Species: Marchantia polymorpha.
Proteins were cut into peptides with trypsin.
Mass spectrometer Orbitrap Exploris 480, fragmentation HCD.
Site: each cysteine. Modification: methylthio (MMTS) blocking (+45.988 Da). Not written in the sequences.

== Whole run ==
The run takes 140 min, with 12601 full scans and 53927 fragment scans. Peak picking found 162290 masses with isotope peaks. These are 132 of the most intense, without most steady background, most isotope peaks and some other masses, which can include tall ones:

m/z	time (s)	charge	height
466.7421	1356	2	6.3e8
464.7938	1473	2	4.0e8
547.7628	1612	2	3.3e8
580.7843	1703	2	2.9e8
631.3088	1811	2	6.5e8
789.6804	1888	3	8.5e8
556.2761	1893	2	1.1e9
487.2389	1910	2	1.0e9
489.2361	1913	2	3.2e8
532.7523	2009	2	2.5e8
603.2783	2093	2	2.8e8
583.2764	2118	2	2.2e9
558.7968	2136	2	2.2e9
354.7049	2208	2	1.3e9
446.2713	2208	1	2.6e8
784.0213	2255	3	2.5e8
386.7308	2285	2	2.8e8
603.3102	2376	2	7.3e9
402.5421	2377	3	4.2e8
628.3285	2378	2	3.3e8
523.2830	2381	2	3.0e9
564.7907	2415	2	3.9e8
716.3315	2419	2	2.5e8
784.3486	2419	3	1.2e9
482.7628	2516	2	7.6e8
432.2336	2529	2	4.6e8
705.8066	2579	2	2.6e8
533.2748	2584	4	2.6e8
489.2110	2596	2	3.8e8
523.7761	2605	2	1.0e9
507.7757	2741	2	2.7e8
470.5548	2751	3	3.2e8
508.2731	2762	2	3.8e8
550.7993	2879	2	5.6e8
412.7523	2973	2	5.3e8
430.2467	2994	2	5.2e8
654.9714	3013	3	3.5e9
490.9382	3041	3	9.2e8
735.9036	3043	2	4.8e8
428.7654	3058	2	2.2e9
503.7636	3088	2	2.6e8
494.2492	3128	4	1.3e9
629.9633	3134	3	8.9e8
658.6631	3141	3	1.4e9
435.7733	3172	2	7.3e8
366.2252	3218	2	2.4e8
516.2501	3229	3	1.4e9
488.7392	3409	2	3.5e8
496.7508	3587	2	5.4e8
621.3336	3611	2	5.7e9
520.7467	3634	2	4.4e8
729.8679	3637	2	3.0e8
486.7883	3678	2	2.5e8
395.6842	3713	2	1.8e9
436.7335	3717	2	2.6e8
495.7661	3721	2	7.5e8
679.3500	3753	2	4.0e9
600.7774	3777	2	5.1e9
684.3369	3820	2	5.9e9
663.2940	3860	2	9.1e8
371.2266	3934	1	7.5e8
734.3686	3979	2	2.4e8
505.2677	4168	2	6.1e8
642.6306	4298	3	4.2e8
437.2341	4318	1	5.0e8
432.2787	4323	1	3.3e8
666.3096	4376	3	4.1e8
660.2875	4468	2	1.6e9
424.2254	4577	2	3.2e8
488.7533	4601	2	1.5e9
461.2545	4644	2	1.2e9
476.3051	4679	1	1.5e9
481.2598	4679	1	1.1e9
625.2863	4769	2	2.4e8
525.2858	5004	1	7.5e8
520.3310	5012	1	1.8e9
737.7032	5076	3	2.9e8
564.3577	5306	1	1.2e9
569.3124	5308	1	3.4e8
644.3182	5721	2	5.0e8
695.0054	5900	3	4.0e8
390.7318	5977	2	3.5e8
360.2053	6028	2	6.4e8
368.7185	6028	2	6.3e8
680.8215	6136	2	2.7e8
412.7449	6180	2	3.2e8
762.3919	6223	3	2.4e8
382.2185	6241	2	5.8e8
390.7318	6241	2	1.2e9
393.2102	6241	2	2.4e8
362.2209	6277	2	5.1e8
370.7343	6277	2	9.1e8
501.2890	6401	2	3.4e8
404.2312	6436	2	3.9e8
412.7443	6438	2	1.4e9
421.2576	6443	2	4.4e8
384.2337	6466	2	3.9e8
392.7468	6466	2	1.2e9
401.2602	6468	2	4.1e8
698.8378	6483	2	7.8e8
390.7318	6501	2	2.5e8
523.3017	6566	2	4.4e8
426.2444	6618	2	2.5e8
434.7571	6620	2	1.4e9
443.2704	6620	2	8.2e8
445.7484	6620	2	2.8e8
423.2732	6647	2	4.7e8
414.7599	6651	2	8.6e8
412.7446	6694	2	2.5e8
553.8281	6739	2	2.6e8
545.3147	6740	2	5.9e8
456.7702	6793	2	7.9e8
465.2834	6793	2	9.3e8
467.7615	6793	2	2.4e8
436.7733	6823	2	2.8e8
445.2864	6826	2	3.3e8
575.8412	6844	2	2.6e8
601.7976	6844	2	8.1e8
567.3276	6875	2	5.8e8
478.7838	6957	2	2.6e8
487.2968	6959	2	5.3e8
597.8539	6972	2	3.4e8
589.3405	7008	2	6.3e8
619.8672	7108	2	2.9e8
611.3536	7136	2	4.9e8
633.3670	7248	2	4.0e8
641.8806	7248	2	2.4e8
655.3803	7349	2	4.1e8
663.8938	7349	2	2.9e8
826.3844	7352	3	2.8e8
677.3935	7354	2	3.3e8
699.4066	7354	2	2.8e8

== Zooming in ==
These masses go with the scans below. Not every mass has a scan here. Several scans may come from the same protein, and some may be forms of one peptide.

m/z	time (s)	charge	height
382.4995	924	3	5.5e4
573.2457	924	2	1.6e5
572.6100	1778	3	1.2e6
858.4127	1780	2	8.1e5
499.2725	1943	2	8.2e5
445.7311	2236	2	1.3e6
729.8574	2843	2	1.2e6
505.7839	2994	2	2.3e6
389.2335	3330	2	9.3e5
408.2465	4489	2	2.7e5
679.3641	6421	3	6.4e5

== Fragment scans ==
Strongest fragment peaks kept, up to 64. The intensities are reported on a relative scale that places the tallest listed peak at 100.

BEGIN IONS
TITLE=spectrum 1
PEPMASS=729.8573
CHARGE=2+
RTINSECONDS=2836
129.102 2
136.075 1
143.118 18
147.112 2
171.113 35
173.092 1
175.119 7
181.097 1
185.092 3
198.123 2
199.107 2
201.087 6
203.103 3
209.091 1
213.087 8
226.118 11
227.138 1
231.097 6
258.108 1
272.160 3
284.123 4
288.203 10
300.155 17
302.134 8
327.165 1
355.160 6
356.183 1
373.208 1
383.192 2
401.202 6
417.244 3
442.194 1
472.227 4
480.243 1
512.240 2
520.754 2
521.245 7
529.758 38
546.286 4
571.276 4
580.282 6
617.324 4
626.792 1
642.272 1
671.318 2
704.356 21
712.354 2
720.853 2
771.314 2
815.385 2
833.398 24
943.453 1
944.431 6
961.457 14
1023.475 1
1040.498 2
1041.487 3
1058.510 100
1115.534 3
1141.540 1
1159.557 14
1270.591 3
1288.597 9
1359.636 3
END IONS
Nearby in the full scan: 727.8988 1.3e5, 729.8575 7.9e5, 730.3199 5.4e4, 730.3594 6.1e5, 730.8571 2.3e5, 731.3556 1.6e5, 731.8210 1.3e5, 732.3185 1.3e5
Proposed sequence: VAETPQESAEEIR (confidence 0.99)
Protein: ABC transporter E family member 2 (AXG93_242s1020, A0A176VNR2)
Identified fragments:
  143.12 a2
  171.11 b2
  173.09 int(AE-CO)
  175.12 y1
  181.10 int(TP-H2O)
  198.12 int(PQ-CO)
  199.11 int(TP)
  201.09 int(AE)
  203.10 int(ET-CO)
  213.09 int(ET-H2O)
  226.12 int(PQ)
  231.10 int(ET)
  258.11 int(QE)
  272.16 a3
  284.12 int(AET-H2O)
  288.20 y2
  300.16 b3
  302.13 int(AET)
  327.17 int(TPQ)
  355.16 int(PQE)
  373.21 a4
  383.19 b4-H2O
  401.20 b4
  417.24 y3
  442.19 int(PQES)
  472.23 y8-H2O++
  480.24 b5-H2O
  520.75 y9-H2O++
  521.25 y9-NH3++
  529.76 y9++
  546.29 y4
  571.28 y10-H2O++
  580.28 y10++
  617.32 y5
  642.27 int(PQESAE)
  671.32 y12-H2O++
  704.36 y6
  720.85 parent-H2O++
  815.39 y7-H2O
  833.40 y7
  943.45 y8-H2O
  944.43 y8-NH3
  961.46 y8
  1040.50 y9-H2O
  1041.49 y9-NH3
  1058.51 y9
  1141.54 y10-H2O
  1159.56 y10
  1270.59 y11-H2O
  1288.60 y11
  1359.64 y12

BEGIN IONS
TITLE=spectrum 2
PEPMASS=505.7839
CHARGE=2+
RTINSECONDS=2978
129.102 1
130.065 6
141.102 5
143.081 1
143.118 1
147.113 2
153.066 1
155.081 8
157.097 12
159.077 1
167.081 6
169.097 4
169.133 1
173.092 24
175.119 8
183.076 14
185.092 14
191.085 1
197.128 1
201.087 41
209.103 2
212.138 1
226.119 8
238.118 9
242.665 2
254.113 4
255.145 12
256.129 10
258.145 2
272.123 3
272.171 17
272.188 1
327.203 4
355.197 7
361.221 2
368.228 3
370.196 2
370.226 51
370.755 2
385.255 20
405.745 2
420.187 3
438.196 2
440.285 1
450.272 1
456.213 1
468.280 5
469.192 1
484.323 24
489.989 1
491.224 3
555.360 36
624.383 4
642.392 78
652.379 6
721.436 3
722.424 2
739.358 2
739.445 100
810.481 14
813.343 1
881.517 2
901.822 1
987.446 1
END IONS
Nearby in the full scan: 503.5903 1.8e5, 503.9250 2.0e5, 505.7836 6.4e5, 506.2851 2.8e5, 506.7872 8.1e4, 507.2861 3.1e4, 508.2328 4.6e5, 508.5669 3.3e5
Proposed sequence: EAAPSAVLPR (confidence 0.99)
Protein: BING4 C-terminal domain-containing protein (AXG93_1502s1240, A0A176WDN7)
Identified fragments:
  141.10 int(AP-CO)
  143.08 int(AA)
  157.10 int(PS-CO)
  159.08 int(SA)
  167.08 int(PS-H2O)
  169.10 int(AP)
  173.09 a2
  175.12 y1
  183.08 b2-H2O
  185.09 int(PS)
  201.09 b2
  238.12 int(APS-H2O)
  254.11 b3-H2O
  255.15 y2-NH3
  256.13 int(APS)
  258.15 int(SAV)
  272.12 b3
  272.17 y2
  355.20 int(PSAV)
  361.22 y7-H2O++
  368.23 y3-NH3
  370.23 y7++
  385.26 y3
  405.75 y8++
  438.20 b5-H2O
  456.21 b5
  468.28 int(PSAVL)
  484.32 y4
  555.36 y5
  624.38 y6-H2O
  642.39 y6
  721.44 y7-H2O
  722.42 y7-NH3
  739.45 y7
  810.48 y8
  881.52 y9

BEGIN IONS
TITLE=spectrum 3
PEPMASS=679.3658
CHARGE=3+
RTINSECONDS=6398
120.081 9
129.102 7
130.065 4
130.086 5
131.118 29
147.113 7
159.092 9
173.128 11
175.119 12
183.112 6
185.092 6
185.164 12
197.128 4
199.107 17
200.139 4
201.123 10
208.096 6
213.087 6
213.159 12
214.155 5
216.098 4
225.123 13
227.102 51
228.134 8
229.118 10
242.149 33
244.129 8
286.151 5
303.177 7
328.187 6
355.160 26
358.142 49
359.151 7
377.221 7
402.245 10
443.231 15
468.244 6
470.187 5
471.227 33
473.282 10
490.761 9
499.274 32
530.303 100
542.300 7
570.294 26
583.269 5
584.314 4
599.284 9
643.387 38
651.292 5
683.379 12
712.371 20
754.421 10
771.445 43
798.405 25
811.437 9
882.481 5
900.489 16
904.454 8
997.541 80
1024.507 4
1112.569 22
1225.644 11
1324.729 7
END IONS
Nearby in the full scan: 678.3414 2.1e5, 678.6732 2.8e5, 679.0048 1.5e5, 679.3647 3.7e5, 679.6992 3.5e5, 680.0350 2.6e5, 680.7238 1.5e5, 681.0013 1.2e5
Proposed sequence: LQPEMIVLDPEQIGAVQR (confidence 0.99)
Protein: BING4 C-terminal domain-containing protein (AXG93_1502s1240, A0A176WDN7)
Identified fragments:
  175.12 y1
  185.09 int(DP-CO)
  185.16 int(IV-CO)
  199.11 int(PE-CO)
  200.14 int(VQ-CO)
  201.12 int(LD-CO)
  213.09 int(DP)
  213.16 int(IV)
  214.16 a2
  225.12 b2-NH3
  227.10 int(PE)
  228.13 int(VQ)
  229.12 int(LD)
  242.15 b2
  286.15 y2-NH3
  303.18 y2
  328.19 int(VLD)
  355.16 int(QPE)
  358.14 int(PEM)
  402.25 y3
  468.24 b4
  470.19 int(DPEQ)
  471.23 int(PEMI)
  473.28 y4
  490.76 y9-NH3++
  499.27 y9++
  530.30 y5
  570.29 int(PEMIV)
  599.28 b5
  643.39 y6
  683.38 int(PEMIVL)
  712.37 b6
  754.42 y7-NH3
  771.45 y7
  811.44 b7
  882.48 y8-H2O
  900.49 y8
  997.54 y9
  1112.57 y10
  1225.64 y11
  1324.73 y12

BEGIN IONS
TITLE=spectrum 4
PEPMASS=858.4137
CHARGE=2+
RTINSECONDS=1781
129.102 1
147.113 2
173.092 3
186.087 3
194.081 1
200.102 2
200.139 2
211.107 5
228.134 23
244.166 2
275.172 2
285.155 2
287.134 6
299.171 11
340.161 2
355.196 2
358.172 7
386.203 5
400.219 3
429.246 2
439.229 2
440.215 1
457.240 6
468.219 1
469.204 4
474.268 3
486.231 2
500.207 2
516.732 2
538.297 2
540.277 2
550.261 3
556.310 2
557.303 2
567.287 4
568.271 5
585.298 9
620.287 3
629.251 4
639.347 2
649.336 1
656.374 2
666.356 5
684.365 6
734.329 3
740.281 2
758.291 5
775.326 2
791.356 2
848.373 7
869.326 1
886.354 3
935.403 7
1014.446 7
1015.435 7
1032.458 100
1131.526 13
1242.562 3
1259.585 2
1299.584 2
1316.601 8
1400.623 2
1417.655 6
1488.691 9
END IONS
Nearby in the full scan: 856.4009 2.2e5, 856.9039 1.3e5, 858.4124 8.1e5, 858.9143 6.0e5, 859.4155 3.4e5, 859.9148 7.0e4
Proposed sequence: VQATGQVPSGGNSEEQK (confidence 0.99)
Protein: threonine--tRNA ligase (Mp_1g23020, A0AAF6ATB1)
Identified fragments:
  129.10 y1-H2O
  147.11 y1
  173.09 int(AT)
  186.09 int(GQ)
  200.10 int(QA)
  200.14 a2
  211.11 b2-NH3
  228.13 b2
  275.17 y2
  285.16 int(GQV)
  287.13 int(TGQ)
  299.17 b3
  358.17 int(QATG)
  386.20 y3-H2O
  400.22 b4
  429.25 a5
  439.23 b5-H2O
  440.22 b5-NH3
  457.24 b5
  500.21 int(PSGGNS)
  516.73 y10++
  557.30 a6
  567.29 b6-H2O
  568.27 b6-NH3
  585.30 b6
  620.29 y5
  656.37 a7
  666.36 b7-H2O
  684.37 b7
  734.33 y6
  791.36 y7
  848.37 y8
  935.40 y9
  1014.45 y10-H2O
  1015.44 y10-NH3
  1032.46 y10
  1131.53 y11
  1242.56 y12-NH3
  1259.59 y12
  1299.58 y13-NH3
  1316.60 y13
  1400.62 y14-NH3
  1417.66 y14
  1488.69 y15

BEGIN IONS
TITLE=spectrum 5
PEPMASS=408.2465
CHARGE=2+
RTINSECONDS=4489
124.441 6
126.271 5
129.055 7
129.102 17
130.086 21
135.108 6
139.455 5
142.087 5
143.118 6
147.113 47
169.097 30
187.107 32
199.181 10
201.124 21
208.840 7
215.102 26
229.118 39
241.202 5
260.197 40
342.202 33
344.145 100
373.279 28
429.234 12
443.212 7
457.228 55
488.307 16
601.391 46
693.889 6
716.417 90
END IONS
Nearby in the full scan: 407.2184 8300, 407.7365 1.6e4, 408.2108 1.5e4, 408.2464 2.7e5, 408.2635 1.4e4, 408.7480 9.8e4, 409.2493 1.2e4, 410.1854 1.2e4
Proposed sequence: VDLDLLK (confidence 0.90); alternatively VDLDLIK (confidence 0.05)
Protein: alanine--glyoxylate transaminase (Mp_1g21010, A0AAF6ASH8)
Identified fragments under the best match:
  129.10 y1-H2O
  130.09 y1-NH3
  147.11 y1
  187.11 a2
  201.12 int(DL-CO)
  215.10 b2
  229.12 int(DL)
  260.20 y2
  342.20 int(LDL)
  344.15 int(DLD)
  373.28 y3
  443.21 b4
  457.23 int(DLDL)
  488.31 y4
  601.39 y5
  716.42 y6

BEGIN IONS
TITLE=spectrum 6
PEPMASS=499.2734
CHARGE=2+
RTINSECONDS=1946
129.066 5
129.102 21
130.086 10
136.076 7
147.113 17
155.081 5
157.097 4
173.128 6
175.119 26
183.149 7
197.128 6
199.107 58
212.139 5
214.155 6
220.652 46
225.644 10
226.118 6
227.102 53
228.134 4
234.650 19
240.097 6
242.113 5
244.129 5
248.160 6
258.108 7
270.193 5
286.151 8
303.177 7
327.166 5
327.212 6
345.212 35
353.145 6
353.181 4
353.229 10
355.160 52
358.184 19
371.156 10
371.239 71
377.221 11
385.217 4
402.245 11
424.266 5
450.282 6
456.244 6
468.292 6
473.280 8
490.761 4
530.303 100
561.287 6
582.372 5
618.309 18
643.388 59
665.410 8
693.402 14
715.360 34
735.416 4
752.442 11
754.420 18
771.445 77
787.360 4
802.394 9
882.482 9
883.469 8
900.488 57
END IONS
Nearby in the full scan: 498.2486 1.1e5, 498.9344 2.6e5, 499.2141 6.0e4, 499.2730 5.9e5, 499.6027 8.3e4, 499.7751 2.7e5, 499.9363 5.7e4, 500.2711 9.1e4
Compared with scan 3, the neutral mass is about 1038.54 Da lighter. The peaks in common include scan 3's y1, y2, y3, y4, y5, y6, y7 and y8.
Proposed sequence: PEQIGAVQR (confidence 0.99)
Protein: BING4 C-terminal domain-containing protein (AXG93_1502s1240, A0A176WDN7)
Identified fragments:
  129.07 int(GA)
  175.12 y1
  199.11 a2
  227.10 b2
  228.13 int(VQ)
  240.10 int(EQ-H2O)
  258.11 int(EQ)
  286.15 y2-NH3
  303.18 y2
  327.17 a3
  355.16 b3
  385.22 y3-NH3
  402.25 y3
  473.28 y4
  490.76 parent-NH3++
  530.30 y5
  643.39 y6
  754.42 y7-NH3
  771.45 y7
  882.48 y8-H2O
  883.47 y8-NH3
  900.49 y8

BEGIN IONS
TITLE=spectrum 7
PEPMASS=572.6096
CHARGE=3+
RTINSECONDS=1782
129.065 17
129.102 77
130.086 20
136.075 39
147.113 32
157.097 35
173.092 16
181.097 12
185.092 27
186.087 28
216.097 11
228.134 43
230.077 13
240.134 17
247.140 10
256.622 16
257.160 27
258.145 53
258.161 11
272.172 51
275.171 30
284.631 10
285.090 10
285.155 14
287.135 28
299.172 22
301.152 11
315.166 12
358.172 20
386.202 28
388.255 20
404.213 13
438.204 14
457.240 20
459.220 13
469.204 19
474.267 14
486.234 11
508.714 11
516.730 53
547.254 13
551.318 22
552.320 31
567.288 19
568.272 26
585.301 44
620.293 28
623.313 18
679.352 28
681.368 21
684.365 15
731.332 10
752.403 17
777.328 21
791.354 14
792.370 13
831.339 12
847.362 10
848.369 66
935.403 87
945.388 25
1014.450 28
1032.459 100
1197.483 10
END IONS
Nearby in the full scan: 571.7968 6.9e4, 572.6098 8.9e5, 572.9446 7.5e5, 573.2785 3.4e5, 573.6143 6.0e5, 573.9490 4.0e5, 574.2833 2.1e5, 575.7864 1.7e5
The same neutral mass as scan 4, in a different charge state and at about the same time. Recurring here: that scan's y1, y2, y5, y7, y8, y9, y10 and y10++.
Proposed sequence: VQATGQVPSGGNSEEQK (confidence 0.99)
Protein: threonine--tRNA ligase (Mp_1g23020, A0AAF6ATB1)
Identified fragments:
  129.10 y1-H2O
  130.09 y1-NH3
  147.11 y1
  157.10 int(PS-CO)
  173.09 int(AT)
  185.09 int(PS)
  186.09 int(GQ)
  228.13 b2
  257.16 y2-H2O
  258.15 y2-NH3
  275.17 y2
  285.16 int(GQV)
  287.14 int(TGQ)
  299.17 b3
  301.15 int(QAT)
  358.17 int(QATG)
  386.20 y3-H2O
  404.21 y3
  457.24 b5
  516.73 y10++
  567.29 b6-H2O
  568.27 b6-NH3
  585.30 b6
  620.29 y5
  684.37 b7
  791.35 y7
  831.34 y8-NH3
  848.37 y8
  935.40 y9
  1014.45 y10-H2O
  1032.46 y10

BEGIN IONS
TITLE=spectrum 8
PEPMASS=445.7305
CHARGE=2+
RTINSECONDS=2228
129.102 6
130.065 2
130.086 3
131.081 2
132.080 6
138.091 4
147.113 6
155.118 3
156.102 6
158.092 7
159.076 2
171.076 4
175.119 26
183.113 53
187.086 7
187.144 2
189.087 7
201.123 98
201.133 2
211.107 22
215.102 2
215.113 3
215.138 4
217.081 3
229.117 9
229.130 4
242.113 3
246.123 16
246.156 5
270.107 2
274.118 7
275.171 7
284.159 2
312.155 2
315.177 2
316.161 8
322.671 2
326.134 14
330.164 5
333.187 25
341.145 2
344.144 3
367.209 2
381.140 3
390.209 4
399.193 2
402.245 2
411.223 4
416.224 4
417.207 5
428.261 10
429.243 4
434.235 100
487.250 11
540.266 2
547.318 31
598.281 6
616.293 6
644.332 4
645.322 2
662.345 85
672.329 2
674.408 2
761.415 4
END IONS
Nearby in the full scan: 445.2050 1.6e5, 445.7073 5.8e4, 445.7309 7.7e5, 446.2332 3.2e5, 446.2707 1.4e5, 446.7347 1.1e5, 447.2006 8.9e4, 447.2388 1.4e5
Proposed sequence: EVDITSAR (confidence 0.99)
Protein: BING4 C-terminal domain-containing protein (AXG93_1502s1240, A0A176WDN7)
Identified fragments:
  131.08 int(SA-CO)
  158.09 y1-NH3
  159.08 int(SA)
  171.08 int(TS-H2O)
  175.12 y1
  187.14 int(IT-CO)
  189.09 int(TS)
  201.12 a2
  211.11 b2-H2O
  215.10 int(VD)
  215.14 int(IT)
  229.12 b2
  229.13 y2-NH3
  246.16 y2
  312.16 int(DIT-H2O)
  315.18 y3-H2O
  316.16 y3-NH3
  322.67 y6-H2O++
  326.13 b3-H2O
  330.16 int(DIT)
  333.19 y3
  344.14 b3
  416.22 y4-H2O
  417.21 y4-NH3
  434.24 y4
  540.27 b5-H2O
  547.32 y5
  644.33 y6-H2O
  645.32 y6-NH3
  662.35 y6
  761.42 y7

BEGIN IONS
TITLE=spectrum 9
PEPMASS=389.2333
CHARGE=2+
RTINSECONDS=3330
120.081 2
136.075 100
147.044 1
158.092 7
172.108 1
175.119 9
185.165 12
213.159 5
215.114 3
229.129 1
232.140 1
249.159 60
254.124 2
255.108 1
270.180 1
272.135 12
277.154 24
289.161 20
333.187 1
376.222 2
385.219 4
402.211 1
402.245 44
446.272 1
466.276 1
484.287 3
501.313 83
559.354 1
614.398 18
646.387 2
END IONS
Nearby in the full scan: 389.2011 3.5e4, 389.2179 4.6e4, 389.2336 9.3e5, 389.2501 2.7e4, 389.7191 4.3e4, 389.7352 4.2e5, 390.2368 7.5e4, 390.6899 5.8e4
Proposed sequence: YLVIGGR (confidence 0.99)
Protein: BING4 C-terminal domain-containing protein (AXG93_1502s1240, A0A176WDN7)
Identified fragments:
  136.08 imm(Y)
  158.09 y1-NH3
  175.12 y1
  185.17 int(LV-CO)
  213.16 int(LV)
  215.11 y2-NH3
  232.14 y2
  249.16 a2
  270.18 int(VIG)
  272.14 y3-NH3
  277.15 b2
  289.16 y3
  376.22 b3
  385.22 y4-NH3
  402.25 y4
  484.29 y5-NH3
  501.31 y5
  614.40 y6
Apparently also in the isolation window: MSILGTR (2+, m/z 389.22): y3 333.19, y4 446.27, y5 559.35, y6 646.39

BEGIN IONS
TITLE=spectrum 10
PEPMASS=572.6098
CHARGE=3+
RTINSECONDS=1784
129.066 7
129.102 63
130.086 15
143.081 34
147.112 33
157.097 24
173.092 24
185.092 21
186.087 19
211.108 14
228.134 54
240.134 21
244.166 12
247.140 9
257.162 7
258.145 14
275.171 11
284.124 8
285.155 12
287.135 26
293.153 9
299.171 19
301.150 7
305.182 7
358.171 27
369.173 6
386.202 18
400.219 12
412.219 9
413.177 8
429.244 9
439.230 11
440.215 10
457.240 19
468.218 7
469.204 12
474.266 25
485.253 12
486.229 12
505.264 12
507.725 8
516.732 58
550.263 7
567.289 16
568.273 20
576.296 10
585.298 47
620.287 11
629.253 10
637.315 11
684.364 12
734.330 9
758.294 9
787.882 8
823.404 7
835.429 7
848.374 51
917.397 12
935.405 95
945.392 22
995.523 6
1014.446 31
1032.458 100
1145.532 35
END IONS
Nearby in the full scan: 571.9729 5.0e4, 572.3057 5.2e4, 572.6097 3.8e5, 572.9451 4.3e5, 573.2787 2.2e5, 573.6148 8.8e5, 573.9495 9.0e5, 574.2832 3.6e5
The same precursor as scan 7 and at about the same time. The peaks in common include scan 7's b7, y1, y2, y5, y8, y9, y10 and y10++.
Proposed sequence: VQATGQVPSGGNSEEQK (confidence 0.99)
Protein: threonine--tRNA ligase (Mp_1g23020, A0AAF6ATB1)
Identified fragments:
  129.10 y1-H2O
  130.09 y1-NH3
  147.11 y1
  157.10 int(PS-CO)
  173.09 int(AT)
  185.09 int(PS)
  186.09 int(GQ)
  211.11 b2-NH3
  228.13 b2
  257.16 y2-H2O
  258.15 y2-NH3
  275.17 y2
  285.16 int(GQV)
  287.14 int(TGQ)
  299.17 b3
  301.15 int(QAT)
  358.17 int(QATG)
  386.20 y3-H2O
  400.22 b4
  412.22 int(QVPS)
  413.18 int(PSGGN)
  429.24 a5
  439.23 b5-H2O
  440.22 b5-NH3
  457.24 b5
  507.73 y10-H2O++
  516.73 y10++
  567.29 b6-H2O
  568.27 b6-NH3
  585.30 b6
  620.29 y5
  684.36 b7
  734.33 y6
  848.37 y8
  917.40 y9-H2O
  935.41 y9
  1014.45 y10-H2O
  1032.46 y10

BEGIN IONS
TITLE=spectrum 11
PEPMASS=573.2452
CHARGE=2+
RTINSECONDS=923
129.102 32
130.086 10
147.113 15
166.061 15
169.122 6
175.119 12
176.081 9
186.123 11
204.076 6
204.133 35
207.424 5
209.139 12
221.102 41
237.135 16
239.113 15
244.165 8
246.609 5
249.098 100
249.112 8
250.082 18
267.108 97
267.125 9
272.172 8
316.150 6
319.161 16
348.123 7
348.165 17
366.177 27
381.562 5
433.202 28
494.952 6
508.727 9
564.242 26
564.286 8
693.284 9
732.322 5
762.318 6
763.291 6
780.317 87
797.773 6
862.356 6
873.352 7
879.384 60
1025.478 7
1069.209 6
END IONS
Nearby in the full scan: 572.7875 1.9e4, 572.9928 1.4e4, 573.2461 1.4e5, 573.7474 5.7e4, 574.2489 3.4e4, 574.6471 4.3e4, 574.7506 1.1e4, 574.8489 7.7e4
Proposed sequence: EHVSEMNDGK (confidence 0.99)
Protein: Uncharacterized protein (AXG93_1862s1150, A0A176W7T6)
Identified fragments:
  129.10 y1-H2O
  130.09 y1-NH3
  147.11 y1
  186.12 y2-H2O
  204.13 y2
  209.14 int(HV-CO)
  237.14 int(HV)
  239.11 a2
  249.10 b2-H2O
  267.11 b2
  316.15 int(VSE)
  319.16 y3
  348.12 int(SEM)
  348.17 b3-H2O
  366.18 b3
  433.20 y4
  508.73 y9++
  564.24 y5
  693.28 y6
  763.29 y7-NH3
  780.32 y7
  862.36 y8-NH3
  879.38 y8

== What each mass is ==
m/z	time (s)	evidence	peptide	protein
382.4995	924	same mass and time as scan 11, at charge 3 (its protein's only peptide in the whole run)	EHVSEMNDGK	Uncharacterized protein (A0A176W7T6) (rests on one peptide)
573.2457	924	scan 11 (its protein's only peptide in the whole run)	EHVSEMNDGK	Uncharacterized protein (A0A176W7T6) (rests on one peptide)
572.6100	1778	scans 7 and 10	VQATGQVPSGGNSEEQK	threonine--tRNA ligase (A0AAF6ATB1)
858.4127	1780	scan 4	VQATGQVPSGGNSEEQK	threonine--tRNA ligase (A0AAF6ATB1)
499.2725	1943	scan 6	PEQIGAVQR	BING4 C-terminal domain-containing protein (A0A176WDN7)
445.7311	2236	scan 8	EVDITSAR	BING4 C-terminal domain-containing protein (A0A176WDN7)
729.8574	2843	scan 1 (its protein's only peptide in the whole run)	VAETPQESAEEIR	ABC transporter E family member 2 (A0A176VNR2) (rests on one peptide)
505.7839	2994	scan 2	EAAPSAVLPR	BING4 C-terminal domain-containing protein (A0A176WDN7)
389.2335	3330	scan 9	YLVIGGR	BING4 C-terminal domain-containing protein (A0A176WDN7)
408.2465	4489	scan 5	VDLDLLK	alanine--glyoxylate transaminase (A0AAF6ASH8)
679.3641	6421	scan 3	LQPEMIVLDPEQIGAVQR	BING4 C-terminal domain-containing protein (A0A176WDN7)

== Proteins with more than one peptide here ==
- Scans 2, 3, 6, 8 and 9: 5 peptides of BING4 C-terminal domain-containing protein (AXG93_1502s1240, A0A176WDN7). These scans cover residues 110-117, 140-146, 438-455 and 528-537 of its 544 residues.